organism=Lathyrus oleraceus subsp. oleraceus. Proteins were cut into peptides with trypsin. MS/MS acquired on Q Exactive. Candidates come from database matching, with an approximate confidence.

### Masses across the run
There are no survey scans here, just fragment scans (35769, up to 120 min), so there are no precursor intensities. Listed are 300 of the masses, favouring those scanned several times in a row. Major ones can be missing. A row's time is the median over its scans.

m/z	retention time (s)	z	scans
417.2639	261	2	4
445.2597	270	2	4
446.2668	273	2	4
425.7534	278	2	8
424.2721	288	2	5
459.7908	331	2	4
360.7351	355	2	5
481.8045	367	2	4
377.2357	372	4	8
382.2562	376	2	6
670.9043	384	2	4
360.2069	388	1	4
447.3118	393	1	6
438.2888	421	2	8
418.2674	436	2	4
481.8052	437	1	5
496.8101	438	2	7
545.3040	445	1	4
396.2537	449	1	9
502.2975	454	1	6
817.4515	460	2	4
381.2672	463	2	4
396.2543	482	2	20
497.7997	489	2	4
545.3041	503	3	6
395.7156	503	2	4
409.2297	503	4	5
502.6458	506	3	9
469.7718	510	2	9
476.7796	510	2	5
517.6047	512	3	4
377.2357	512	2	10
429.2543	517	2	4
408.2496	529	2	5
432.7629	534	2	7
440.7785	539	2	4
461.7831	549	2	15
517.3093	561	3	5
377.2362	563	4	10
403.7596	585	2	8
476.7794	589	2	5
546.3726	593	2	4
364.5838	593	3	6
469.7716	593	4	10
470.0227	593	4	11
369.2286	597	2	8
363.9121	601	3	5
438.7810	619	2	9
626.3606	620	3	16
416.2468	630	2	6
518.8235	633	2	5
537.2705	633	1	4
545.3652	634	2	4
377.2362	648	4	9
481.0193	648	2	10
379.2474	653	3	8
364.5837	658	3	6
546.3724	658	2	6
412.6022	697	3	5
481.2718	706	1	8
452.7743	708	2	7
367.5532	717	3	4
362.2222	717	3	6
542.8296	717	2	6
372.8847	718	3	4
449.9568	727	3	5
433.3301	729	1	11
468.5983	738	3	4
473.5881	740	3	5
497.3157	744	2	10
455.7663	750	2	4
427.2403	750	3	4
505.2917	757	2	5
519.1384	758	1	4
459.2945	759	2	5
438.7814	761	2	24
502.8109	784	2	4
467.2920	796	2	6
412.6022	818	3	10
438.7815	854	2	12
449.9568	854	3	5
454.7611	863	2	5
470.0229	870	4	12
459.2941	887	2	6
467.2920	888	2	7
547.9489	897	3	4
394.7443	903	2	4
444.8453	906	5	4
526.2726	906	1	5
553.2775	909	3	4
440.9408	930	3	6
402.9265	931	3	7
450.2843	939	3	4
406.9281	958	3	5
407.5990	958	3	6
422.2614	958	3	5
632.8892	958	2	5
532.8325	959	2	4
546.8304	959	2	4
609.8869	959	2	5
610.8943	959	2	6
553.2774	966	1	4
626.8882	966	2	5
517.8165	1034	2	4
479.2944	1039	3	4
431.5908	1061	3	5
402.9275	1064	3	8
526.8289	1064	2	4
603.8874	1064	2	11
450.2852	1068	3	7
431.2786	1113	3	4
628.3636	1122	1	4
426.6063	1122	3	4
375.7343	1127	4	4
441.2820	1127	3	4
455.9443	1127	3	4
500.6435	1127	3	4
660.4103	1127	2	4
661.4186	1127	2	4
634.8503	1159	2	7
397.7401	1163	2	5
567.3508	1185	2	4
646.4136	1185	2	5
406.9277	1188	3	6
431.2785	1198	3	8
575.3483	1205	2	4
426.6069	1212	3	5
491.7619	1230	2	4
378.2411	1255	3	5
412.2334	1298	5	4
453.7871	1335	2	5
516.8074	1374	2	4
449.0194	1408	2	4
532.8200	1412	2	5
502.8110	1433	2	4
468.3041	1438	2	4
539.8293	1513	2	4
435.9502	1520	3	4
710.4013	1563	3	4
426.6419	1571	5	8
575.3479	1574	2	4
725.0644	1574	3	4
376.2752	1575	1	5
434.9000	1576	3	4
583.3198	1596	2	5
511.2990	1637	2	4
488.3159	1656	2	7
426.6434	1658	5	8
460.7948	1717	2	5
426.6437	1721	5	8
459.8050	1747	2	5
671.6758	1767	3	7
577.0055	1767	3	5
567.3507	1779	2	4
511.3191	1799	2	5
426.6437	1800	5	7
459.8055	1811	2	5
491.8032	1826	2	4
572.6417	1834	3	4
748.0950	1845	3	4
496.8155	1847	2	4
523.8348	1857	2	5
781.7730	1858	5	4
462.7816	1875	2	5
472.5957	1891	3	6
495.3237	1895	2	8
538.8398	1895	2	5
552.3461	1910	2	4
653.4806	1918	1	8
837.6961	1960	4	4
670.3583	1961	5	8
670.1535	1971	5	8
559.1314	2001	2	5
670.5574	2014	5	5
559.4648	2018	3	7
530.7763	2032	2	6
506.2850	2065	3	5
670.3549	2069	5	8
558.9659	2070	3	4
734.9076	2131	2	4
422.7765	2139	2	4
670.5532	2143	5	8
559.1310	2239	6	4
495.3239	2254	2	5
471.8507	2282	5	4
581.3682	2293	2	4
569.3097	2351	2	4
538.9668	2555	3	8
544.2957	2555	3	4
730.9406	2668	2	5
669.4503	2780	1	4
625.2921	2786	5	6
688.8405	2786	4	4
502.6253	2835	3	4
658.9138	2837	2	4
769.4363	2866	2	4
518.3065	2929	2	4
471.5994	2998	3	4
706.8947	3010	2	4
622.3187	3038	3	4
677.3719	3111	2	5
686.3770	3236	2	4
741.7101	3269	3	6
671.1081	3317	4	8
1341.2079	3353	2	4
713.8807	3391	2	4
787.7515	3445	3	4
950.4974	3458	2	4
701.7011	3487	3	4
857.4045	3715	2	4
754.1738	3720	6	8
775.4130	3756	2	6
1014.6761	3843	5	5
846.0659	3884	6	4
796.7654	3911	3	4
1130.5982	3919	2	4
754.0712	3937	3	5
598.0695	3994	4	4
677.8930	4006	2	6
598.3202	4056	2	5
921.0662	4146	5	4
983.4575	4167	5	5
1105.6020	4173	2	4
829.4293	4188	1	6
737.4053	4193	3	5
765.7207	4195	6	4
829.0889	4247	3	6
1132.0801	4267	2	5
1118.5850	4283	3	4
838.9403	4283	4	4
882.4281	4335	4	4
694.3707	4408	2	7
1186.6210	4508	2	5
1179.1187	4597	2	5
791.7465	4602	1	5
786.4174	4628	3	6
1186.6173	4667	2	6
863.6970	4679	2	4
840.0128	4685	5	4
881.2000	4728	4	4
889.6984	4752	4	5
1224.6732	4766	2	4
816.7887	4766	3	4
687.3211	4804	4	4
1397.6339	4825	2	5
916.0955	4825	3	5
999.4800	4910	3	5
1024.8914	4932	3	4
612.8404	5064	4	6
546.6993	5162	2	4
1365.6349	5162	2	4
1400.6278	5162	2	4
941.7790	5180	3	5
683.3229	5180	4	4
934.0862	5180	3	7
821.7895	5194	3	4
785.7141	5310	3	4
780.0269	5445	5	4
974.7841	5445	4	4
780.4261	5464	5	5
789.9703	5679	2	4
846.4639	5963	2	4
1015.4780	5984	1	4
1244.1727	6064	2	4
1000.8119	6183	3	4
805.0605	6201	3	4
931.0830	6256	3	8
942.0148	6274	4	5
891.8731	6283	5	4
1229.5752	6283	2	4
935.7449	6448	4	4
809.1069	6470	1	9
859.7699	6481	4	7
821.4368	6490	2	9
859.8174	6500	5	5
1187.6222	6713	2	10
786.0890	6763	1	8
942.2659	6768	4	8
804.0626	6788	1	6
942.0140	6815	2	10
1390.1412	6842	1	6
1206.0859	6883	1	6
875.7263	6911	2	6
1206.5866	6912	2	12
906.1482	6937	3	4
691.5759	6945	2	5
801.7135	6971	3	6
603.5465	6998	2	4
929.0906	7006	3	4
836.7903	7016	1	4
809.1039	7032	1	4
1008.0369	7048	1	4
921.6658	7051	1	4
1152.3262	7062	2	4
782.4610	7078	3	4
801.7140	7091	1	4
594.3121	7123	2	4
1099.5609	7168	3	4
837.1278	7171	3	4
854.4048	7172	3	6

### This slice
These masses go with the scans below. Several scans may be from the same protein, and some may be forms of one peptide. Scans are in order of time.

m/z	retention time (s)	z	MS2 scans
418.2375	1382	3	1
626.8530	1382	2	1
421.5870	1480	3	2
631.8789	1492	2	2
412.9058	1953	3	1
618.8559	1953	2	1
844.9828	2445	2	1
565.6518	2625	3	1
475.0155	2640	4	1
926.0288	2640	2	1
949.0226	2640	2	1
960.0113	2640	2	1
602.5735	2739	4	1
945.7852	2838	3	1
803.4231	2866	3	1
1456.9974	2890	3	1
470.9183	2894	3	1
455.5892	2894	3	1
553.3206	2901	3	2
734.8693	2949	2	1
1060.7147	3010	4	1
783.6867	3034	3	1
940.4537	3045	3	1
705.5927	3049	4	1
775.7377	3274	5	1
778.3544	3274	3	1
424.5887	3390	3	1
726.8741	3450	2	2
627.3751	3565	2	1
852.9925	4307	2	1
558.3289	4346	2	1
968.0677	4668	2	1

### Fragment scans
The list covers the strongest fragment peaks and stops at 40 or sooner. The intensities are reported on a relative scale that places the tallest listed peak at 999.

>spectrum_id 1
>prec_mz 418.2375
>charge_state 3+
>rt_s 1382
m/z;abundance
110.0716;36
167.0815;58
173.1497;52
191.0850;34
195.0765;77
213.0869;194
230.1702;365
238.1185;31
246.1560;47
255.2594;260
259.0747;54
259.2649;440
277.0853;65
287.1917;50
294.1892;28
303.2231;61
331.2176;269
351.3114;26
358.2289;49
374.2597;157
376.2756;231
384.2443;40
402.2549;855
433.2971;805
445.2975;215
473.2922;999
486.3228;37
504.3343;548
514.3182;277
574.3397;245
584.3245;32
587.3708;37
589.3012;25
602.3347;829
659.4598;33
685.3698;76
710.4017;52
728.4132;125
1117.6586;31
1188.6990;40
Best hit: [TMT6plex]-TAAEM[Oxidation]AGK[TMT6plex]
Chance of being right: 99%
Protein: Seed biotin-containing protein SBP65 (KIW84_057599, A0A9D4X1H4)
What each peak is:
ion	m/z
y1+	376.2756
y2+	433.2971
y3+	504.3343
b1+	331.2176
b2+	402.2549
b3+	473.2922
b4+	602.3347
y3-H2O+	486.3228
y4-CH4SO+	587.3708
b2-H2O+	384.2443
b4-H2O+	584.3245
b5-CH4SO+	685.3698
a1+	303.2231
a2+	374.2597
a3+	445.2975
a4+	574.3397
internal-EM[Oxidation]-H2O	259.0747
internal-EM[Oxidation]	277.0853
tag ion	230.1702

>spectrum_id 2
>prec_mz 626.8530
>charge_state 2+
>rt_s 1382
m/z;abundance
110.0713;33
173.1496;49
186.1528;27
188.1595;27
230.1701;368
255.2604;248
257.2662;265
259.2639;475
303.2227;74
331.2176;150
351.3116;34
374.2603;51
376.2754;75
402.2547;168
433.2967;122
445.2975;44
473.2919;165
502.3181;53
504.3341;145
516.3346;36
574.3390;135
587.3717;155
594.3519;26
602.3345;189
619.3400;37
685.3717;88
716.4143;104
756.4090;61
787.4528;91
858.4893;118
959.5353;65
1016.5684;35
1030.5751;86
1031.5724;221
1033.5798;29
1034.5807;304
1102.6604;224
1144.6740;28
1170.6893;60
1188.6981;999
The same neutral mass as scan 1, at another charge and at about the same time. The peaks in common include that scan's b1+, b2+, b3+, b4+, y1+, y2+ and y3+.
Best hit: [TMT6plex]-TAAEM[Oxidation]AGK[TMT6plex]
Chance of being right: 99%
Protein: Seed biotin-containing protein SBP65 (KIW84_057599, A0A9D4X1H4)
What each peak is:
ion	m/z
y1+	376.2754
y2+	433.2967
y3+	504.3341
b1+	331.2176
b2+	402.2547
b3+	473.2919
b4+	602.3345
y4-CH4SO+	587.3717
y5-CH4SO+	716.4143
y6-CH4SO+	787.4528
y7-CH4SO+	858.4893
b5-CH4SO+	685.3717
b6-CH4SO+	756.4090
a1+	303.2227
a2+	374.2603
a3+	445.2975
a4+	574.3390
tag ion	230.1701

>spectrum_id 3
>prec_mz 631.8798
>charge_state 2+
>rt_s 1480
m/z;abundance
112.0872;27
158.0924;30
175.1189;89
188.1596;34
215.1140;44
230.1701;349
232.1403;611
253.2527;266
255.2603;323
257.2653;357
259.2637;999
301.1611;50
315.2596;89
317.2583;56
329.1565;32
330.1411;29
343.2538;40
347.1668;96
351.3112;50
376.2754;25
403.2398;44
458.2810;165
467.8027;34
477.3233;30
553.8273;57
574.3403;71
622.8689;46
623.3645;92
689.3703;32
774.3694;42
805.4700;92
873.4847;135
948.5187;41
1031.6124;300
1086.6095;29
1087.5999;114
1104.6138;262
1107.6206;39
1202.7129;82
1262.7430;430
Best hit: [TMT6plex]-IDTK[TMT6plex]DGR
Chance of being right: 99%
Protein: p54 protein (p54, O49927)
What each peak is:
ion	m/z
y1+	175.1189
y2+	232.1403
y3+	347.1668
y5+	805.4700
y5++	403.2398
b1+	343.2538
b2+	458.2810
b5+	1031.6124
y1-NH3+	158.0924
y2-NH3+	215.1140
y3-H2O+	329.1565
y3-NH3+	330.1411
a1+	315.2596
p-H2O++	622.8689
p-NH3++	623.3645
p+	1262.7430
internal-DTK[TMT6plex]	574.3403
internal-DTK[TMT6plex]D	689.3703
imm R-NH3	112.0872
tag ion	230.1701

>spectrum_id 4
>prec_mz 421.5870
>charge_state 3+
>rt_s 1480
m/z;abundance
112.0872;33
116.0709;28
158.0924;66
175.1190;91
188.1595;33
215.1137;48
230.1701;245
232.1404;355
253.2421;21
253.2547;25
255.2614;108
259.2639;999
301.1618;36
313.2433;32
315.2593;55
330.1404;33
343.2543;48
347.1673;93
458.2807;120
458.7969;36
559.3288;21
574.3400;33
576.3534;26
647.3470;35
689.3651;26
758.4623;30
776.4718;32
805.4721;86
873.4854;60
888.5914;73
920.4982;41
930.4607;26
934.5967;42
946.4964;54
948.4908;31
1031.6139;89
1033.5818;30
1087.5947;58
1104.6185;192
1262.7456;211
Same neutral mass as scan 3, at another charge and at about the same time. Shared peaks include scan 3's b1+, b2+, b5+, y1+, y2+, y3+ and y5+.
Best hit: [TMT6plex]-IDTK[TMT6plex]DGR
Chance of being right: 99%
Protein: p54 protein (p54, O49927)
What each peak is:
ion	m/z
y1+	175.1190
y2+	232.1404
y3+	347.1673
y5+	805.4721
y6+	920.4982
b1+	343.2543
b2+	458.2807
b3+	559.3288
b4++	458.7969
b5+	1031.6139
y1-NH3+	158.0924
y2-NH3+	215.1137
y3-NH3+	330.1404
a1+	315.2593
p+	1262.7456
internal-DTK[TMT6plex]	574.3400
internal-DTK[TMT6plex]D	689.3651
imm R-NH3	112.0872
tag ion	230.1701

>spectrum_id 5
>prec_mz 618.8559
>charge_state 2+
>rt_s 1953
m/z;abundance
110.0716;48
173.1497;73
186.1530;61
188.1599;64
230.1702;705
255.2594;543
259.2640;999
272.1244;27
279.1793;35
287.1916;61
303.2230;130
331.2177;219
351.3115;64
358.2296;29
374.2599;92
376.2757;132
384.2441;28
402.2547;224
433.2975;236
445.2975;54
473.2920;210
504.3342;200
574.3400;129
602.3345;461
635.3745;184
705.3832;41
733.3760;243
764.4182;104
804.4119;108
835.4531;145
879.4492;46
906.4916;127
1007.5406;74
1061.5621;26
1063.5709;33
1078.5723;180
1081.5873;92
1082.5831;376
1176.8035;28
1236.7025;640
Relative to scan 1, this peptide measures about 15.99 Da lighter. Shared peaks include that scan's b1+, b2+, b3+, b4+, y1+, y2+ and y3+.
Best hit: [TMT6plex]-TAAEMAGK[TMT6plex]
Chance of being right: 99%
Protein: Seed biotin-containing protein SBP65 (KIW84_057599, A0A9D4X1H4)
What each peak is:
ion	m/z
y1+	376.2757
y2+	433.2975
y3+	504.3342
y4+	635.3745
y5+	764.4182
y6+	835.4531
y7+	906.4916
b1+	331.2177
b2+	402.2547
b3+	473.2920
b4+	602.3345
b5+	733.3760
b6+	804.4119
b2-H2O+	384.2441
a1+	303.2230
a2+	374.2599
a3+	445.2975
a4+	574.3400
a5+	705.3832
p+	1236.7025
internal-AAE	272.1244
tag ion	230.1702

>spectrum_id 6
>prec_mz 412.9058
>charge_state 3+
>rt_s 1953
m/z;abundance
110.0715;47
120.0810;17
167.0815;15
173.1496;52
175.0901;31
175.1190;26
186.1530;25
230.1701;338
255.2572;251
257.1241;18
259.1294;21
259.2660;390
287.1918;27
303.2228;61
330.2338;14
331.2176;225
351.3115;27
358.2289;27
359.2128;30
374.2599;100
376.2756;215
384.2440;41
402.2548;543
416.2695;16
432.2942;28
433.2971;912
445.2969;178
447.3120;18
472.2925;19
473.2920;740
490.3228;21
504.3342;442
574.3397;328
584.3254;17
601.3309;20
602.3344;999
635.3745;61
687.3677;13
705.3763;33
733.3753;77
Same neutral mass as scan 5, at another charge and at about the same time. The peaks in common include scan 5's b2+, b3+, b4+, b5+, y1+, y2+, y3+ and y4+.
Best hit: [TMT6plex]-TAAEMAGK[TMT6plex]
Chance of being right: 99%
Protein: Seed biotin-containing protein SBP65 (KIW84_057599, A0A9D4X1H4)
What each peak is:
ion	m/z
y1+	376.2756
y2+	433.2971
y3+	504.3342
y4+	635.3745
b1+	331.2176
b2+	402.2548
b3+	473.2920
b4+	602.3344
b5+	733.3753
y2-NH3+	416.2695
b2-H2O+	384.2440
b4-H2O+	584.3254
a1+	303.2228
a2+	374.2599
a3+	445.2969
a4+	574.3397
a5+	705.3763
tag ion	230.1701

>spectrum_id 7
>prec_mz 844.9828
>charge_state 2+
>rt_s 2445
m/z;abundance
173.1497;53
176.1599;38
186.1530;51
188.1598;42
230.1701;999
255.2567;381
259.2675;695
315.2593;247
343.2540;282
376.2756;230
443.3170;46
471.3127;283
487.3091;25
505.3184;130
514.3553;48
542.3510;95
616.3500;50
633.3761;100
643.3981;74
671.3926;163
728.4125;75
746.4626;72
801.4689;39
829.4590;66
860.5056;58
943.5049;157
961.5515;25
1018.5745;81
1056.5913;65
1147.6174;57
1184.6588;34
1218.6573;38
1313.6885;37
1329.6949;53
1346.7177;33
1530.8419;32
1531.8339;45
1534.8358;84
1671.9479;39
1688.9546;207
Best hit: [TMT6plex]-IQAEGTNLQEK[TMT6plex]
Chance of being right: 99%
Protein: Seed biotin-containing protein SBP65 (KIW84_057599, A0A9D4X1H4)
What each peak is:
ion	m/z
y1+	376.2756
y2+	505.3184
y3+	633.3761
y4+	746.4626
y5+	860.5056
y6+	961.5515
y7+	1018.5745
y8+	1147.6174
y9+	1218.6573
y10+	1346.7177
b1+	343.2540
b2+	471.3127
b3+	542.3510
b4+	671.3926
b5+	728.4125
b6+	829.4590
b7+	943.5049
b8+	1056.5913
b9+	1184.6588
b10+	1313.6885
y2-H2O+	487.3091
y3-NH3+	616.3500
y10-NH3+	1329.6949
a1+	315.2593
a2+	443.3170
a3+	514.3553
a4+	643.3981
a6+	801.4689
p+	1688.9546
tag ion	230.1701

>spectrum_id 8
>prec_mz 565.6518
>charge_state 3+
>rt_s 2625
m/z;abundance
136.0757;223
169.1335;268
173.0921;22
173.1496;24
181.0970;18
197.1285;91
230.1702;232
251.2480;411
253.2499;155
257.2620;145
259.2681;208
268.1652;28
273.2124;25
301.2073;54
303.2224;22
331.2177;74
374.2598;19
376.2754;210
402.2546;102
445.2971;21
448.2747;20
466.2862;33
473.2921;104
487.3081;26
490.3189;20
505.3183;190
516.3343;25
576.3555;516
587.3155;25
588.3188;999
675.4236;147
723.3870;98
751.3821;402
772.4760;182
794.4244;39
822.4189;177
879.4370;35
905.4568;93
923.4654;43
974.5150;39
Best hit: [TMT6plex]-TAADYATPVAEK[TMT6plex]
Chance of being right: 99%
Protein: Seed biotin-containing protein SBP65 (KIW84_057599, A0A9D4X1H4)
What each peak is:
ion	m/z
y1+	376.2754
y2+	505.3183
y3+	576.3555
y4+	675.4236
y5+	772.4760
b1+	331.2177
b2+	402.2546
b3+	473.2921
b4+	588.3188
b5+	751.3821
b6+	822.4189
b7+	923.4654
y2-H2O+	487.3081
b7-H2O+	905.4568
a1+	303.2224
a2+	374.2598
a3+	445.2971
a5+	723.3870
a6+	794.4244
internal-PV-CO	169.1335
internal-AT	173.0921
internal-PV	197.1285
internal-PVA	268.1652
imm Y	136.0757
tag ion	230.1702

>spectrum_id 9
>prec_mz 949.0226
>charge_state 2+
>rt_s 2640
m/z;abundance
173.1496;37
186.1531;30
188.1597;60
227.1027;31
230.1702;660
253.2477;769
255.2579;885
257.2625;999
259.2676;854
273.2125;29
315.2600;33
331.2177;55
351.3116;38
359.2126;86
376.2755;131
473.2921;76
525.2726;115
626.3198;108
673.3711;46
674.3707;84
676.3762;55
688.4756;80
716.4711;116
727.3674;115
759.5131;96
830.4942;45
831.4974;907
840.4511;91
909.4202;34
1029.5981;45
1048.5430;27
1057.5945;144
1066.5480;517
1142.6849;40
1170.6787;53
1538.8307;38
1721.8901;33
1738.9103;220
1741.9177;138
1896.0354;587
Best hit: [+229.1629]-EK[+229.1629]DPELTTC[+45.9877]K[+229.1629]
Chance of being right: 90%
Protein: p54 protein (p54, O49927)
What each peak is:
ion	m/z
y1+	376.2755
y2+	525.2726
y3+	626.3198
y4+	727.3674
y5+	840.4511
y7+	1066.5480
y9+	1538.8307
b1+	359.2126
b2+	716.4711
b3+	831.4974
b5+	1057.5945
b6+	1170.6787
y7-H2O+	1048.5430
a1+	331.2177
a2+	688.4756
a5+	1029.5981
a6+	1142.6849
tag ion	230.1702

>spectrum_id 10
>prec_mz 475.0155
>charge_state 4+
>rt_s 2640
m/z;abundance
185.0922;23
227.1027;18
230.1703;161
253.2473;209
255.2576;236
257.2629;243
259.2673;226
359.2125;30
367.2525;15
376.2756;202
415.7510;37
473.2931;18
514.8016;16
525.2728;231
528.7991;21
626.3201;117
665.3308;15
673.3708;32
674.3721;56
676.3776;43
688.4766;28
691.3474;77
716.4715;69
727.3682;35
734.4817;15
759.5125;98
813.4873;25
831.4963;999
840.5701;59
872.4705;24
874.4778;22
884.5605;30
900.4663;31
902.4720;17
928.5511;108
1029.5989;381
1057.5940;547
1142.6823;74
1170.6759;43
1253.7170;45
The same neutral mass as scan 9, in a different charge state and at about the same time. The peaks in common include scan 9's b2+, b3+, b5+, b6+, y1+, y2+, y3+ and y4+.
Best hit: [+229.1629]-EK[+229.1629]DPELTTC[+45.9877]K[+229.1629]
Chance of being right: 90%
Protein: p54 protein (p54, O49927)
What each peak is:
ion	m/z
y1+	376.2756
y2+	525.2728
y3+	626.3201
y4+	727.3682
b1+	359.2125
b2+	716.4715
b3+	831.4963
b4+	928.5511
b5+	1057.5940
b6+	1170.6759
b3-H2O+	813.4873
b7-H2O+	1253.7170
a2+	688.4766
a5+	1029.5989
a6+	1142.6823
internal-PE	227.1027
internal-K[+229.1629]D	473.2931
tag ion	230.1703

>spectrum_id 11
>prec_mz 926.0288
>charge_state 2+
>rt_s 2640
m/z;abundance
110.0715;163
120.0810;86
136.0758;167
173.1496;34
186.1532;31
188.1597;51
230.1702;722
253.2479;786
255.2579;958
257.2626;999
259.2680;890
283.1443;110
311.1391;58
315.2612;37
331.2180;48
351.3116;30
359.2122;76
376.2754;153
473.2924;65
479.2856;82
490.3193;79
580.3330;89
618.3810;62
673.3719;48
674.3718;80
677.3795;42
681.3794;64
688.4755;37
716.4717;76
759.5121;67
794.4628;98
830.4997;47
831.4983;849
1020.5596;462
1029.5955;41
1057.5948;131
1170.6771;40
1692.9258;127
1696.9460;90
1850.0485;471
Relative to scan 9, this peptide measures about 45.99 Da lighter. Shared peaks include that scan's b1+, b2+, b3+, b5+, b6+ and y1+. Shifted by that mass: that scan's y2+ to 479.2856, y3+ to 580.3330, y4+ to 681.3794, y5+ to 794.4628, y7+ to 1020.5596.
Best hit: [+229.1629]-EK[+229.1629]DPELTTCK[+229.1629]
Chance of being right: 90%
Protein: p54 protein (p54, O49927)
What each peak is:
ion	m/z
y1+	376.2754
y2+	479.2856
y3+	580.3330
y4+	681.3794
y5+	794.4628
y7+	1020.5596
b1+	359.2122
b2+	716.4717
b3+	831.4983
b5+	1057.5948
b6+	1170.6771
a1+	331.2180
a2+	688.4755
a5+	1029.5955
tag ion	230.1702

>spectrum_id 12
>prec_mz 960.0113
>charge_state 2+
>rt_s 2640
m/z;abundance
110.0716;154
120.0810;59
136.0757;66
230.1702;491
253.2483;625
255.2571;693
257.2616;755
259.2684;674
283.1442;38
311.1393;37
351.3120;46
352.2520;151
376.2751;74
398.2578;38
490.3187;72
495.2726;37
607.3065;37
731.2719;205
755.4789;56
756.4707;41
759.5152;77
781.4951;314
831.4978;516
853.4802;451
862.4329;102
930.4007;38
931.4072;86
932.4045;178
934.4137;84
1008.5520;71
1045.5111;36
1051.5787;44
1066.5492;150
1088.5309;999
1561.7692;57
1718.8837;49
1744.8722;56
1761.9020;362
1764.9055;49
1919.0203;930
Best hit: no peptide assigned

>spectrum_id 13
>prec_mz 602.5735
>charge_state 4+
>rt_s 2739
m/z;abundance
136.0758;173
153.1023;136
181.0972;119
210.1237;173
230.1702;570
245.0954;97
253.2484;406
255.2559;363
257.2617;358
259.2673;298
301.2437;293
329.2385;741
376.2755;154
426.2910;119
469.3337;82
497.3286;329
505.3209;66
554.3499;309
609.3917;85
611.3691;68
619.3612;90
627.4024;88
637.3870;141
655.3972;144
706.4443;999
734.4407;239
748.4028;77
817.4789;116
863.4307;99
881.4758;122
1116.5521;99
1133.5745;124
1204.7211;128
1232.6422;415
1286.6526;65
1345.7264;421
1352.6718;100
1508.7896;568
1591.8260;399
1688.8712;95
Best hit: [TMT6plex]-VPAGTPM[Oxidation]YLVNRDENEK[TMT6plex]
Chance of being right: 99%
Protein: p54 protein (p54, O49927)
What each peak is:
ion	m/z
y1+	376.2755
y2+	505.3209
y3+	619.3612
y4+	748.4028
y5+	863.4307
y7+	1133.5745
y8+	1232.6422
y9+	1345.7264
y10+	1508.7896
b1+	329.2385
b2+	426.2910
b3+	497.3286
b4+	554.3499
b5+	655.3972
y7-NH3+	1116.5521
y11-CH4SO+	1591.8260
y12-CH4SO+	1688.8712
b5-H2O+	637.3870
b6-H2O+	734.4407
b7-H2O+	881.4758
a1+	301.2437
a3+	469.3337
a5+	627.4024
internal-PM[Oxidation]	245.0954
imm Y	136.0758
tag ion	230.1702

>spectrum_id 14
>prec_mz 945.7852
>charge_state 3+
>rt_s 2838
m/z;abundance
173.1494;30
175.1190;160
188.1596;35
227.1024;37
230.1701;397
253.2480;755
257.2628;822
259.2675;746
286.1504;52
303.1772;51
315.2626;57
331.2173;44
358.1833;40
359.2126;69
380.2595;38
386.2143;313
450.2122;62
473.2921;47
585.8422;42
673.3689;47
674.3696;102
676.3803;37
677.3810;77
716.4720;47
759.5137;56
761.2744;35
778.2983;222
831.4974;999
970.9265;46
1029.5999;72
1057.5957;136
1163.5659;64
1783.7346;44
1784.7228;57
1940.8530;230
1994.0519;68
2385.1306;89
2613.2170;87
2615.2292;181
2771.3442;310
Compared with scan 10, the neutral mass is about 938.30 Da heavier. Shared peaks include scan 10's b1+, b2+, b3+ and b5+.
Best hit: [+229.1629]-EK[+229.1629]DPELTTC[+45.9877]K[+229.1629]DQC[+45.9877]DM[+15.9949]QR
Chance of being right: 90%
Protein: p54 protein (p54, O49927)
What each peak is:
ion	m/z
y1+	175.1190
y2+	303.1772
y3+	450.2122
b1+	359.2126
b2+	716.4720
b3+	831.4974
b5+	1057.5957
b6++	585.8422
b11+	1994.0519
y2-NH3+	286.1504
y3-CH4SO+	386.2143
y6-CH4SO+	778.2983
y14-CH4SO+	1940.8530
a1+	331.2173
a5+	1029.5999
tag ion	230.1701

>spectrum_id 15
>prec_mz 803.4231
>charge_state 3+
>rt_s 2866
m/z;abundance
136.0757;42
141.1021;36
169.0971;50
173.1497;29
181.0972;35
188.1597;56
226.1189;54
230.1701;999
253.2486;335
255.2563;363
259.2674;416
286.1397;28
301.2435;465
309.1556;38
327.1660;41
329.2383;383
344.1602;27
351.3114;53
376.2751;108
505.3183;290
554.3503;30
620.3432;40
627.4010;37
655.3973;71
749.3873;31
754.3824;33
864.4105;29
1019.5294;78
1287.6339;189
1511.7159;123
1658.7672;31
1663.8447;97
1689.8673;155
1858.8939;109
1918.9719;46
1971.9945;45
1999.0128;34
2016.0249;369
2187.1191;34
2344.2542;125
Relative to scan 13, the neutral mass is about 0.98 Da heavier. The peaks in common include that scan's b1+, b4+, b5+, y1+ and y2+. Shifted by that mass: scan 13's y3+ to 620.3432, y4+ to 749.3873, y5+ to 864.4105.
Best hit: [TMT6plex]-VPAGTPM[Oxidation]YLVNRDEN[Deamidated]EK[TMT6plex]
Chance of being right: 85%
Protein: p54 protein (p54, O49927)
What each peak is:
ion	m/z
y1+	376.2751
y2+	505.3183
y3+	620.3432
y4+	749.3873
y5+	864.4105
b1+	329.2383
b4+	554.3503
b5+	655.3973
y12-CH4SO+	1689.8673
y15-CH4SO+	1918.9719
y16-CH4SO+	2016.0249
a1+	301.2435
a5+	627.4010
internal-PAG	226.1189
internal-PAGT	327.1660
imm Y	136.0757
tag ion	230.1701

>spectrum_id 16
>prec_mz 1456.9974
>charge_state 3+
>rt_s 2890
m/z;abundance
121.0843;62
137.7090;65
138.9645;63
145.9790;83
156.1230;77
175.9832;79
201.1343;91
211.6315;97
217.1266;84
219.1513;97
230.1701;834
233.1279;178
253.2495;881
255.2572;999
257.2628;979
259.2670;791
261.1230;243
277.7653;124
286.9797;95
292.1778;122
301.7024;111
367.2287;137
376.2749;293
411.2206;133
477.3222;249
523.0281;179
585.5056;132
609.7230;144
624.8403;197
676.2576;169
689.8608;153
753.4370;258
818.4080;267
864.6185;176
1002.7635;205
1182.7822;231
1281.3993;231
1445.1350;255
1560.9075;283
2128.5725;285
Best hit: [TMT6plex]-HK[TMT6plex]EHEEEEEQEQEEDENPYVFEDNDFETK[TMT6plex]
Chance of being right: 60%
Protein: p54 protein (p54, O49927), if the peptide is right
What each peak is:
ion	m/z
y1+	376.2749
y2+	477.3222
y4+	753.4370
b1+	367.2287
b6++	624.8403
b9++	818.4080
tag ion	230.1701

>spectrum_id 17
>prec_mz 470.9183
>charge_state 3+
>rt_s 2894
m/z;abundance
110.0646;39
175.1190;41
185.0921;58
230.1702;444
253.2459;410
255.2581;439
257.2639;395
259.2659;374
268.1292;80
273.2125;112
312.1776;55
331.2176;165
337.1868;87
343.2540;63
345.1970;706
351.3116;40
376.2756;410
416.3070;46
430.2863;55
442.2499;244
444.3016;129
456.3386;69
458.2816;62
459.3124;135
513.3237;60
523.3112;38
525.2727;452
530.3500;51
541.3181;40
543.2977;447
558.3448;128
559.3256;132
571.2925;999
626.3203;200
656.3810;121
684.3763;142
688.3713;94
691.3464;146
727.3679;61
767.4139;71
Relative to scan 9, this peptide measures about 486.30 Da lighter. The peaks in common include that scan's y1+, y2+, y3+ and y4+. Shifted by that mass: that scan's b3+ to 345.1970 (b1+ here), b5+ to 571.2925 (b3+ here), b6+ to 684.3763 (b4+ here).
Best hit: [+229.1629]-DPELTTC[+45.9877]K[+229.1629]
Chance of being right: 90%
Protein: p54 protein (p54, O49927)
What each peak is:
ion	m/z
y1+	376.2756
y2+	525.2727
y3+	626.3203
y4+	727.3679
b1+	345.1970
b2+	442.2499
b3+	571.2925
b4+	684.3763
b5-H2O+	767.4139
a3+	543.2977
a4+	656.3810
tag ion	230.1702

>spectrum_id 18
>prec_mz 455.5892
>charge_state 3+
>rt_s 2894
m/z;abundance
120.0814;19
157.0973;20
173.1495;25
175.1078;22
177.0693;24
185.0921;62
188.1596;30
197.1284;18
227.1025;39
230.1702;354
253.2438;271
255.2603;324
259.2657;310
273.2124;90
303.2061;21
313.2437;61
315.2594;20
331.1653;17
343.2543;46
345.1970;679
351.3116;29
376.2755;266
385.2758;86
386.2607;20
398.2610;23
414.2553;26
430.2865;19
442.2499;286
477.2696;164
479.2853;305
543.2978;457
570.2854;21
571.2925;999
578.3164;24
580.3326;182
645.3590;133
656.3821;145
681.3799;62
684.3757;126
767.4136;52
Compared with scan 17, the neutral mass is about 45.99 Da lighter. Shared peaks include that scan's b1+, b2+, b3+, b4+ and y1+. Moved by the same mass: that scan's y2+ to 479.2853, y3+ to 580.3326, y4+ to 681.3799.
Best hit: [+229.1629]-DPELTTCK[+229.1629]
Chance of being right: 90%
Protein: p54 protein (p54, O49927)
What each peak is:
ion	m/z
y1+	376.2755
y2+	479.2853
y3+	580.3326
y4+	681.3799
b1+	345.1970
b2+	442.2499
b3+	571.2925
b4+	684.3757
b5-H2O+	767.4136
a2+	414.2553
a3+	543.2978
a4+	656.3821
internal-PE	227.1025
tag ion	230.1702

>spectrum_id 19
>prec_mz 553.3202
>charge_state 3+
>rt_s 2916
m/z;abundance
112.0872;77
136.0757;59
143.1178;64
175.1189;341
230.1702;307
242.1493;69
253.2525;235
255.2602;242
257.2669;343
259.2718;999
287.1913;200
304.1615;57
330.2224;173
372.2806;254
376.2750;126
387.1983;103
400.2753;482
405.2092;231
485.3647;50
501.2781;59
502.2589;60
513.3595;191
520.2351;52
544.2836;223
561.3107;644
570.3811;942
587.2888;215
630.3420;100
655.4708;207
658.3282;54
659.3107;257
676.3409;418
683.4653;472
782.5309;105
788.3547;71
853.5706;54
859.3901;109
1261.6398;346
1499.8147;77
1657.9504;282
Best hit: [TMT6plex]-GIIGLVAEDRTER
Chance of being right: 99%
Protein: p54 protein (p54, O49927)
What each peak is:
ion	m/z
y1+	175.1189
y2+	304.1615
y3+	405.2092
y4+	561.3107
y5+	676.3409
b1+	287.1913
b2+	400.2753
b3+	513.3595
b4+	570.3811
b5+	683.4653
b6+	782.5309
b7+	853.5706
y3-H2O+	387.1983
y4-NH3+	544.2836
y5-H2O+	658.3282
y5-NH3+	659.3107
y6-NH3+	788.3547
y7-NH3+	859.3901
a2+	372.2806
a3+	485.3647
a5+	655.4708
p+	1657.9504
imm R-NH3	112.0872
tag ion	230.1702

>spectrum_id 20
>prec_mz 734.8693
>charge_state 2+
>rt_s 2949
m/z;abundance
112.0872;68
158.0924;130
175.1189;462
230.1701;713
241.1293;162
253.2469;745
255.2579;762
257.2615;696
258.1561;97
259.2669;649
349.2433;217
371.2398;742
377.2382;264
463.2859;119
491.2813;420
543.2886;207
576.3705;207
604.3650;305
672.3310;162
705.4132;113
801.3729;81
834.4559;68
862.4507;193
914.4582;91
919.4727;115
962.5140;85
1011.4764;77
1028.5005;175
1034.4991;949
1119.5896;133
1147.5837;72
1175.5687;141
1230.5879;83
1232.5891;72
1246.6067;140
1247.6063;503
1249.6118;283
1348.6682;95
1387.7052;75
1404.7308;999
Best hit: [TMT6plex]-FNLEEGDIM[Oxidation]R
Chance of being right: 99%
Protein: p54 protein (p54, O49927)
What each peak is:
ion	m/z
y1+	175.1189
b1+	377.2382
b2+	491.2813
b3+	604.3650
b5+	862.4507
b6+	919.4727
b7+	1034.4991
b8+	1147.5837
y1-NH3+	158.0924
y2-CH4SO+	258.1561
y3-CH4SO+	371.2398
y5-CH4SO+	543.2886
y6-CH4SO+	672.3310
y7-CH4SO+	801.3729
y8-CH4SO+	914.4582
y9-CH4SO+	1028.5005
a1+	349.2433
a2+	463.2859
a3+	576.3705
a5+	834.4559
a8+	1119.5896
imm R-NH3	112.0872
tag ion	230.1701

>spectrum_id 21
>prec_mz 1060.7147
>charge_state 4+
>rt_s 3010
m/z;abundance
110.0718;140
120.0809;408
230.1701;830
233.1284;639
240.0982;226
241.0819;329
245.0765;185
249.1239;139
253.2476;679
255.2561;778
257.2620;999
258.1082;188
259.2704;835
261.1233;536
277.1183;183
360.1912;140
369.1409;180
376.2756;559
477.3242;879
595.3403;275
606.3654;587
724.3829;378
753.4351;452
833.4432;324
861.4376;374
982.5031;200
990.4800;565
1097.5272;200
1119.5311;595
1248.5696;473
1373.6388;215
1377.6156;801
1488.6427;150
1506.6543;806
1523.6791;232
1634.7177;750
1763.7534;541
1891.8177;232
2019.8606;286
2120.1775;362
Best hit: [TMT6plex]-HK[Succinyl]EHEEEEEQEQEEDENPYVFEDNDFETK[TMT6plex]
Chance of being right: 90%
Protein: p54 protein (p54, O49927)
What each peak is:
ion	m/z
y1+	376.2756
y2+	477.3242
y3+	606.3654
y4+	753.4351
y6+	982.5031
y7+	1097.5272
y9+	1373.6388
b2+	595.3403
b3+	724.3829
b4+	861.4376
b5+	990.4800
b6+	1119.5311
b7+	1248.5696
b8+	1377.6156
b9+	1506.6543
b10+	1634.7177
b11+	1763.7534
b12+	1891.8177
b9-H2O+	1488.6427
a4+	833.4432
internal-PY-CO	233.1284
internal-EQ-H2O	240.0982
internal-ED	245.0765
internal-FE-CO	249.1239
internal-EQ	258.1082
internal-PY	261.1233
internal-FE	277.1183
internal-PYV	360.1912
imm H	110.0718
imm F	120.0809
tag ion	230.1701

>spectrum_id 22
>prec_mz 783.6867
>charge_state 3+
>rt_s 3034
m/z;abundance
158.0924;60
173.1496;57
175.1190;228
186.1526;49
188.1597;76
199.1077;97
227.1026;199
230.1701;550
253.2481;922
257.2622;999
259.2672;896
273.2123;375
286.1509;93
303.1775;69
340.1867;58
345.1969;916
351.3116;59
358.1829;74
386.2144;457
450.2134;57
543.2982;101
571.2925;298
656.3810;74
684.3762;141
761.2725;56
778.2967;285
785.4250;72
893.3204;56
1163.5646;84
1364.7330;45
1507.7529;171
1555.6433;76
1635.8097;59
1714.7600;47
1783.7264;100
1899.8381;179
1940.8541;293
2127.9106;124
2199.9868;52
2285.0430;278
Compared with scan 14, the neutral mass is about 486.30 Da lighter. Shared peaks include scan 14's y1+, y2+ and y3+. Shifted by that mass: that scan's b3+ to 345.1969 (b1+ here), b5+ to 571.2925 (b3+ here), b11+ to 1507.7529 (b9+ here).
Best hit: [+229.1629]-DPELTTC[+45.9877]K[+229.1629]DQC[+45.9877]DM[+15.9949]QR
Chance of being right: 90%
Protein: p54 protein (p54, O49927)
What each peak is:
ion	m/z
y1+	175.1190
y2+	303.1775
y3+	450.2134
b1+	345.1969
b3+	571.2925
b4+	684.3762
b5+	785.4250
b9+	1507.7529
b10+	1635.8097
b12+	1899.8381
y1-NH3+	158.0924
y2-NH3+	286.1509
y3-CH4SO+	386.2144
y6-CH4SO+	778.2967
y7-CH4SO+	893.3204
y12-CH4SO+	1714.7600
y14-CH4SO+	1940.8541
a3+	543.2982
a4+	656.3810
internal-PEL	340.1867
tag ion	230.1701

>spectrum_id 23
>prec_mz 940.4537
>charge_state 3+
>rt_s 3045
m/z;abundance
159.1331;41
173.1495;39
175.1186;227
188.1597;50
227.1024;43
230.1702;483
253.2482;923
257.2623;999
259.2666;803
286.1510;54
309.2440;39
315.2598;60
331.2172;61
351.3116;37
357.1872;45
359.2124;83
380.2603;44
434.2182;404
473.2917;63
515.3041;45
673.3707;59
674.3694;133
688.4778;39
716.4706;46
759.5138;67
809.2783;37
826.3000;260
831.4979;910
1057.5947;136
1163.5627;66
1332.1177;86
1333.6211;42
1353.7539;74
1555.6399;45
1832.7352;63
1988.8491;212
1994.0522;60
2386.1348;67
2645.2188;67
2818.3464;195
Against scan 14, the neutral mass is about 15.99 Da lighter. Shared peaks include scan 14's b1+, b2+, b3+, b5+, b11+ and y1+. Moved by the same mass: scan 14's y3+ to 434.2182.
Best hit: [+229.1629]-EK[+229.1629]DPELTTC[+45.9877]K[+229.1629]DQC[+45.9877]DMQR
Chance of being right: 90%
Protein: p54 protein (p54, O49927)
What each peak is:
ion	m/z
y1+	175.1186
y3+	434.2182
y6+	826.3000
y14+	1988.8491
b1+	359.2124
b2+	716.4706
b3+	831.4979
b5+	1057.5947
b11+	1994.0522
b14+	2386.1348
b16+	2645.2188
y2-NH3+	286.1510
y6-NH3+	809.2783
a1+	331.2172
a2+	688.4778
tag ion	230.1702

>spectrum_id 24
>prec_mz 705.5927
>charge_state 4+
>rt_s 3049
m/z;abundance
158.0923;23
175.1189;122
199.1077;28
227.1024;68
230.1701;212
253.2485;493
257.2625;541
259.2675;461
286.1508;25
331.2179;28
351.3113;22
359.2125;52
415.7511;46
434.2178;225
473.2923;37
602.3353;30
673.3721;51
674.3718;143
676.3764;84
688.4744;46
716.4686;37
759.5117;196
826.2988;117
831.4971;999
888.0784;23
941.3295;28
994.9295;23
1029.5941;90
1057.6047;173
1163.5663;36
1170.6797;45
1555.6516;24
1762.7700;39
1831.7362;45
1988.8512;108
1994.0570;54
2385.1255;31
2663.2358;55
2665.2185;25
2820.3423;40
The same neutral mass as scan 23, at another charge and at about the same time. The peaks in common include that scan's b2+, b3+, b5+, b11+, y1+, y3+, y6+ and y14+.
Best hit: [+229.1629]-EK[+229.1629]DPELTTC[+45.9877]K[+229.1629]DQC[+45.9877]DMQR
Chance of being right: 90%
Protein: p54 protein (p54, O49927)
What each peak is:
ion	m/z
y1+	175.1189
y3+	434.2178
y6+	826.2988
y7+	941.3295
y12+	1762.7700
y14+	1988.8512
y14++	994.9295
b1+	359.2125
b2+	716.4686
b3+	831.4971
b5+	1057.6047
b6+	1170.6797
b11+	1994.0570
y1-NH3+	158.0923
y2-NH3+	286.1508
a1+	331.2179
a2+	688.4744
a5+	1029.5941
internal-PE-CO	199.1077
internal-PE	227.1024
internal-K[+229.1629]D	473.2923
tag ion	230.1701

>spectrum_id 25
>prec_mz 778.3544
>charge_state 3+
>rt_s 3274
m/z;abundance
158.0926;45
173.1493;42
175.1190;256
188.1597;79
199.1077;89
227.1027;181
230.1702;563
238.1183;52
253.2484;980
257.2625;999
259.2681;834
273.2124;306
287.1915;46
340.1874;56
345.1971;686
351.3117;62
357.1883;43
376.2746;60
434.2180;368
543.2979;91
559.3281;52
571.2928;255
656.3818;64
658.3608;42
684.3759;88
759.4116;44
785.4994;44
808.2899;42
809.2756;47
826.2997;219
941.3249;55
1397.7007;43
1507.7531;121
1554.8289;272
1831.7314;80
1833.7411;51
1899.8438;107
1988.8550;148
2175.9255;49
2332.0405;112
Relative to scan 22, this peptide measures about 16.00 Da lighter. The peaks in common include scan 22's b1+, b3+, b4+, b9+, b12+ and y1+. Shifted by that mass: that scan's y3+ to 434.2180.
Best hit: [+229.1629]-DPELTTC[+45.9877]K[+229.1629]DQC[+45.9877]DMQR
Chance of being right: 90%
Protein: p54 protein (p54, O49927)
What each peak is:
ion	m/z
y1+	175.1190
y3+	434.2180
y6+	826.2997
y7+	941.3249
y14+	1988.8550
b1+	345.1971
b3+	571.2928
b4+	684.3759
b9+	1507.7531
b12+	1899.8438
y1-NH3+	158.0926
y6-H2O+	808.2899
y6-NH3+	809.2756
a3+	543.2979
a4+	656.3818
internal-PEL	340.1874
tag ion	230.1702

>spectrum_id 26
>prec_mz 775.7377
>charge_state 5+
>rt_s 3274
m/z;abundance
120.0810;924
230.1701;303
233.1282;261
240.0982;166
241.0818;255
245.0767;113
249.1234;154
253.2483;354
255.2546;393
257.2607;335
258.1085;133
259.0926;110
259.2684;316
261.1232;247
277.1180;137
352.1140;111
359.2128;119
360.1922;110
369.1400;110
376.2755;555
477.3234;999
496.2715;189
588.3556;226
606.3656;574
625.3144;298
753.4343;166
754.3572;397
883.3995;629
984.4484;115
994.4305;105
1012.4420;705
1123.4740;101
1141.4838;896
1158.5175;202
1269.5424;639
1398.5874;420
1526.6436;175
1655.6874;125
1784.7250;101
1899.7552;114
Compared with scan 21, the neutral mass is about 365.18 Da lighter. Recurring here: scan 21's y1+, y2+, y3+ and y4+. Shifted by that mass: that scan's b3+ to 359.2128 (b1+ here), b4+ to 496.2715 (b2+ here), b5+ to 625.3144 (b3+ here), b6+ to 754.3572 (b4+ here), b7+ to 883.3995 (b5+ here).
Best hit: [TMT6plex]-EHEEEEEQEQEEDENPYVFEDNDFETK[TMT6plex]
Chance of being right: 99%
Protein: p54 protein (p54, O49927)
What each peak is:
ion	m/z
y1+	376.2755
y2+	477.3234
y3+	606.3656
y4+	753.4343
b1+	359.2128
b2+	496.2715
b3+	625.3144
b4+	754.3572
b5+	883.3995
b6+	1012.4420
b7+	1141.4838
b8+	1269.5424
b9+	1398.5874
b10+	1526.6436
b11+	1655.6874
b12+	1784.7250
b13+	1899.7552
y3-H2O+	588.3556
b6-H2O+	994.4305
b7-H2O+	1123.4740
a6+	984.4484
internal-PY-CO	233.1282
internal-EQ-H2O	240.0982
internal-EE-H2O	241.0818
internal-ED	245.0767
internal-FE-CO	249.1234
internal-EQ	258.1085
internal-EE	259.0926
internal-PY	261.1232
internal-FE	277.1180
internal-PYV	360.1922
imm F	120.0810
tag ion	230.1701

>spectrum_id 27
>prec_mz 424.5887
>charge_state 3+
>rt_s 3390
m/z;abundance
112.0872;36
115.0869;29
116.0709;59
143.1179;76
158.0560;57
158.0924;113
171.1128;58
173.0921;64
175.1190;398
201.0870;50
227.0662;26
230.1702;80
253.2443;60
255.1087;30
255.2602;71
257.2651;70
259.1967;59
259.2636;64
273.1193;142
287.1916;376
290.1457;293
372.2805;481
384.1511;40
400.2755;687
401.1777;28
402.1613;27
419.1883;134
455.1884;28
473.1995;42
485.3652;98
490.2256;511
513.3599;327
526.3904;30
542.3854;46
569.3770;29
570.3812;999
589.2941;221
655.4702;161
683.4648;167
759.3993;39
Compared with scan 19, the neutral mass is about 386.19 Da lighter. Shared peaks include that scan's b1+, b2+, b3+, b4+, b5+ and y1+. Shifted by that mass: that scan's y5+ to 290.1457 (y2+ here).
Best hit: [TMT6plex]-GIIGLVAEDR
Chance of being right: 99%
Protein: p54 protein (p54, O49927)
What each peak is:
ion	m/z
y1+	175.1190
y2+	290.1457
y3+	419.1883
y4+	490.2256
y5+	589.2941
y7+	759.3993
b1+	287.1916
b2+	400.2755
b3+	513.3599
b4+	570.3812
b5+	683.4648
y1-NH3+	158.0924
y2-NH3+	273.1193
y3-H2O+	401.1777
y3-NH3+	402.1613
y4-NH3+	473.1995
a1+	259.1967
a2+	372.2805
a3+	485.3652
a4+	542.3854
a5+	655.4702
internal-IG-CO	143.1179
internal-IG	171.1128
internal-AE-CO	173.0921
internal-AE	201.0870
imm R-NH3	112.0872
tag ion	230.1702

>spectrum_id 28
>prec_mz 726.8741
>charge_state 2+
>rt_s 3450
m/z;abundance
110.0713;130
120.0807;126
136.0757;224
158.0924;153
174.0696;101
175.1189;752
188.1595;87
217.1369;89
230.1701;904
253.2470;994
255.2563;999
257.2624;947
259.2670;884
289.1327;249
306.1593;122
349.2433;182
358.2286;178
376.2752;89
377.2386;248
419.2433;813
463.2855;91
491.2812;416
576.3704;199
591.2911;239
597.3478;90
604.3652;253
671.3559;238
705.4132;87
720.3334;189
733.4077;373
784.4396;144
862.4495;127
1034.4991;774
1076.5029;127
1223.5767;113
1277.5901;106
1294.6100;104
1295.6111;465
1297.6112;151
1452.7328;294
Relative to scan 20, this peptide measures about 15.99 Da lighter. The peaks in common include scan 20's b1+, b2+, b3+, b5+, b7+ and y1+.
Best hit: [TMT6plex]-FNLEEGDIMR
Chance of being right: 99%
Protein: p54 protein (p54, O49927)
What each peak is:
ion	m/z
y1+	175.1189
y2+	306.1593
y3+	419.2433
y5+	591.2911
y6+	720.3334
y9+	1076.5029
b1+	377.2386
b2+	491.2812
b3+	604.3652
b4+	733.4077
b5+	862.4495
b7+	1034.4991
y1-NH3+	158.0924
y2-NH3+	289.1327
a1+	349.2433
a2+	463.2855
a3+	576.3704
a4+	705.4132
p+	1452.7328
imm F	120.0807
tag ion	230.1701

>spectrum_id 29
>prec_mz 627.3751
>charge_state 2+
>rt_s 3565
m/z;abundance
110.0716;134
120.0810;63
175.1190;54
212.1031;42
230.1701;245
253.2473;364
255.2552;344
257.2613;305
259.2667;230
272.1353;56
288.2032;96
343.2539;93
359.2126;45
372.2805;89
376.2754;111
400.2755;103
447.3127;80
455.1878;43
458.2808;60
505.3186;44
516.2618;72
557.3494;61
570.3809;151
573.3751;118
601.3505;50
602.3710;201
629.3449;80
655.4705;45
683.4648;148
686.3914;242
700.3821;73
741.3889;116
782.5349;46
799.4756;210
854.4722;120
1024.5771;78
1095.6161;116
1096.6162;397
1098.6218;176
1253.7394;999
Relative to scan 27, this peptide measures about 18.01 Da lighter. The peaks in common include scan 27's b2+, b4+, b5+ and y1+. Moved by the same mass: that scan's y2+ to 272.1353, y7+ to 741.3889.
Best hit: [TMT6plex]-GIIGLVAED[Dehydrated]R
Chance of being right: 85%
Protein: p54 protein (p54, O49927)
What each peak is:
ion	m/z
y1+	175.1190
y2+	272.1353
y7+	741.3889
y8+	854.4722
b2+	400.2755
b4+	570.3809
b5+	683.4648
b6+	782.5349
y4-NH3+	455.1878
a2+	372.2805
a5+	655.4705
p+	1253.7394
tag ion	230.1701

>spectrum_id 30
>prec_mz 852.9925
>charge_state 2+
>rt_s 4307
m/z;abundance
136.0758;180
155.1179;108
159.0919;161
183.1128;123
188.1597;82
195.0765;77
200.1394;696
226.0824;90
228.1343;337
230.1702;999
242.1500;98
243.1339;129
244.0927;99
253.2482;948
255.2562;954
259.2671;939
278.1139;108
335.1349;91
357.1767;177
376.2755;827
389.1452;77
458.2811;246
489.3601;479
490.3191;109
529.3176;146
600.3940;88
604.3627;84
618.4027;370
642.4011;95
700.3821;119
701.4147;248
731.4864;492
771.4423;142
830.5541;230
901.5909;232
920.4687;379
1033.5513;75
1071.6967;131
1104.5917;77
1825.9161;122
Best hit: NIENYGLAVLEIK[TMT6plex]
Chance of being right: 99%
Protein: p54 protein (p54, O49927)
What each peak is:
ion	m/z
y1+	376.2755
y2+	489.3601
y3+	618.4027
y4+	731.4864
y5+	830.5541
y6+	901.5909
y8+	1071.6967
b2+	228.1343
b3+	357.1767
y3-H2O+	600.3940
a2+	200.1394
internal-GLA	242.1500
internal-NYG	335.1349
imm Y	136.0758
tag ion	230.1702

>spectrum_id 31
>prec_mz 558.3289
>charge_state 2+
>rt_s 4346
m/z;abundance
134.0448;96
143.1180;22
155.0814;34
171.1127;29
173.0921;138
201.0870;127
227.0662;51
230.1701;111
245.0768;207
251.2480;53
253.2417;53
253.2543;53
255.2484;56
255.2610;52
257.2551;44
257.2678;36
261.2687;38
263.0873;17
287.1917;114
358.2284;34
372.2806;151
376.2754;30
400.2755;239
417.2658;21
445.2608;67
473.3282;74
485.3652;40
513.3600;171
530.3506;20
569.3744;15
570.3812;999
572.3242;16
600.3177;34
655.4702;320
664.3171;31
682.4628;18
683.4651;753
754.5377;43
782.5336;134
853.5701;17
Compared with scan 27, this peptide measures about 156.10 Da lighter. Shared peaks include scan 27's b1+, b2+, b3+, b4+ and b5+. Moved by the same mass: scan 27's y2+ to 134.0448 (y1+ here), y3+ to 263.0873 (y2+ here).
Best hit: [TMT6plex]-GIIGLVAED
Chance of being right: 99%
Protein: p54 protein (p54, O49927)
What each peak is:
ion	m/z
y1+	134.0448
y2+	263.0873
b1+	287.1917
b2+	400.2755
b3+	513.3600
b4+	570.3812
b5+	683.4651
b6+	782.5336
b7+	853.5701
y2-H2O+	245.0768
a2+	372.2806
a3+	485.3652
a5+	655.4702
a6+	754.5377
internal-IG-CO	143.1180
internal-IG	171.1127
internal-AE-CO	173.0921
internal-AE	201.0870
tag ion	230.1701

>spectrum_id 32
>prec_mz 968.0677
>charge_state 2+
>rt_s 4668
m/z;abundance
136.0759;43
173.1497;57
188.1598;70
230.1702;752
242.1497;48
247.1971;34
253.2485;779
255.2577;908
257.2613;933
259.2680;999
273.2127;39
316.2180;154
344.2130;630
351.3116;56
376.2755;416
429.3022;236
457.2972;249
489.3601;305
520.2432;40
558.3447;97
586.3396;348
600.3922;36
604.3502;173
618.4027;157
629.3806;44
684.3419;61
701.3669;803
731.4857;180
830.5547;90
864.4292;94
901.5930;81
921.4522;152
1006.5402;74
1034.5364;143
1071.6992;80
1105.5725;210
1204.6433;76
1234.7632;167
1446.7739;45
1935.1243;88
Against scan 30, this peptide measures about 230.15 Da heavier. The peaks in common include that scan's y1+, y2+, y3+, y4+, y5+, y6+ and y8+.
Best hit: [TMT6plex]-NIEN[Deamidated]YGLAVLEIK[TMT6plex]
Chance of being right: 99%
Protein: p54 protein (p54, O49927)
What each peak is:
ion	m/z
y1+	376.2755
y2+	489.3601
y3+	618.4027
y4+	731.4857
y5+	830.5547
y6+	901.5930
y8+	1071.6992
y9+	1234.7632
b1+	344.2130
b2+	457.2972
b3+	586.3396
b4+	701.3669
b5+	864.4292
b6+	921.4522
b7+	1034.5364
b8+	1105.5725
b9+	1204.6433
b11+	1446.7739
y3-H2O+	600.3922
b4-NH3+	684.3419
a1+	316.2180
a2+	429.3022
a3+	558.3447
a7+	1006.5402
p+	1935.1243
internal-GLA	242.1497
imm Y	136.0759
tag ion	230.1702

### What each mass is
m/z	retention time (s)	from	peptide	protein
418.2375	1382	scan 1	[TMT6plex]-TAAEM[Oxidation]AGK[TMT6plex]	Seed biotin-containing protein SBP65 (A0A9D4X1H4)
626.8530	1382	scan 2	[TMT6plex]-TAAEM[Oxidation]AGK[TMT6plex]	Seed biotin-containing protein SBP65 (A0A9D4X1H4)
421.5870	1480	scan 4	[TMT6plex]-IDTK[TMT6plex]DGR	p54
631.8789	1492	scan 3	[TMT6plex]-IDTK[TMT6plex]DGR	p54
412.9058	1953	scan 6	[TMT6plex]-TAAEMAGK[TMT6plex]	Seed biotin-containing protein SBP65 (A0A9D4X1H4)
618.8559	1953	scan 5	[TMT6plex]-TAAEMAGK[TMT6plex]	Seed biotin-containing protein SBP65 (A0A9D4X1H4)
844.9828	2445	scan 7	[TMT6plex]-IQAEGTNLQEK[TMT6plex]	Seed biotin-containing protein SBP65 (A0A9D4X1H4)
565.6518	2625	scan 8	[TMT6plex]-TAADYATPVAEK[TMT6plex]	Seed biotin-containing protein SBP65 (A0A9D4X1H4)
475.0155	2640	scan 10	[+229.1629]-EK[+229.1629]DPELTTC[+45.9877]K[+229.1629]	p54
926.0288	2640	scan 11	[+229.1629]-EK[+229.1629]DPELTTCK[+229.1629]	p54
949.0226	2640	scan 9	[+229.1629]-EK[+229.1629]DPELTTC[+45.9877]K[+229.1629]	p54
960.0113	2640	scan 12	unlabelled	-
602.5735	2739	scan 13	[TMT6plex]-VPAGTPM[Oxidation]YLVNRDENEK[TMT6plex]	p54
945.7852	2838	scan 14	[+229.1629]-EK[+229.1629]DPELTTC[+45.9877]K[+229.1629]DQC[+45.9877]DM[+15.9949]QR	p54
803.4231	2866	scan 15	[TMT6plex]-VPAGTPM[Oxidation]YLVNRDEN[Deamidated]EK[TMT6plex]	p54
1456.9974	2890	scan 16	[TMT6plex]-HK[TMT6plex]EHEEEEEQEQEEDENPYVFEDNDFETK[TMT6plex] (uncertain)	p54, if the peptide is right
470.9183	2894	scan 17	[+229.1629]-DPELTTC[+45.9877]K[+229.1629]	p54
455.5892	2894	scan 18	[+229.1629]-DPELTTCK[+229.1629]	p54
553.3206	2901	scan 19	[TMT6plex]-GIIGLVAEDRTER	p54
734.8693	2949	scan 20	[TMT6plex]-FNLEEGDIM[Oxidation]R	p54
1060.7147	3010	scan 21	[TMT6plex]-HK[Succinyl]EHEEEEEQEQEEDENPYVFEDNDFETK[TMT6plex]	p54
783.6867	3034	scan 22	[+229.1629]-DPELTTC[+45.9877]K[+229.1629]DQC[+45.9877]DM[+15.9949]QR	p54
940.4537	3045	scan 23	[+229.1629]-EK[+229.1629]DPELTTC[+45.9877]K[+229.1629]DQC[+45.9877]DMQR	p54
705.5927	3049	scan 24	[+229.1629]-EK[+229.1629]DPELTTC[+45.9877]K[+229.1629]DQC[+45.9877]DMQR	p54
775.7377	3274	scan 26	[TMT6plex]-EHEEEEEQEQEEDENPYVFEDNDFETK[TMT6plex]	p54
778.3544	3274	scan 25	[+229.1629]-DPELTTC[+45.9877]K[+229.1629]DQC[+45.9877]DMQR	p54
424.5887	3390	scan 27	[TMT6plex]-GIIGLVAEDR	p54
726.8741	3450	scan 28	[TMT6plex]-FNLEEGDIMR	p54
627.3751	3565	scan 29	[TMT6plex]-GIIGLVAED[Dehydrated]R	p54
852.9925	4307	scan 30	NIENYGLAVLEIK[TMT6plex]	p54
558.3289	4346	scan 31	[TMT6plex]-GIIGLVAED	p54
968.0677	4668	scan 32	[TMT6plex]-NIEN[Deamidated]YGLAVLEIK[TMT6plex]	p54

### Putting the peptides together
- Scans 1, 2, 5, 6, 7 and 8: 3 peptides of Seed biotin-containing protein SBP65 (KIW84_057599, A0A9D4X1H4). These scans cover residues 345-356, 381-388 and 517-527 of its 584 residues.
- Scans 3, 4, 9, 10, 11, 13, 14, 15, 17, 18, 19, 20, 21, 22, 23, 24, 25, 26, 27, 28, 29, 30, 31 and 32: 13 peptides of p54 protein (p54, O49927). These scans cover residues 30-46, 73-108, 124-136 and 159-198 of its 483 residues. Scan 16 may belong here too.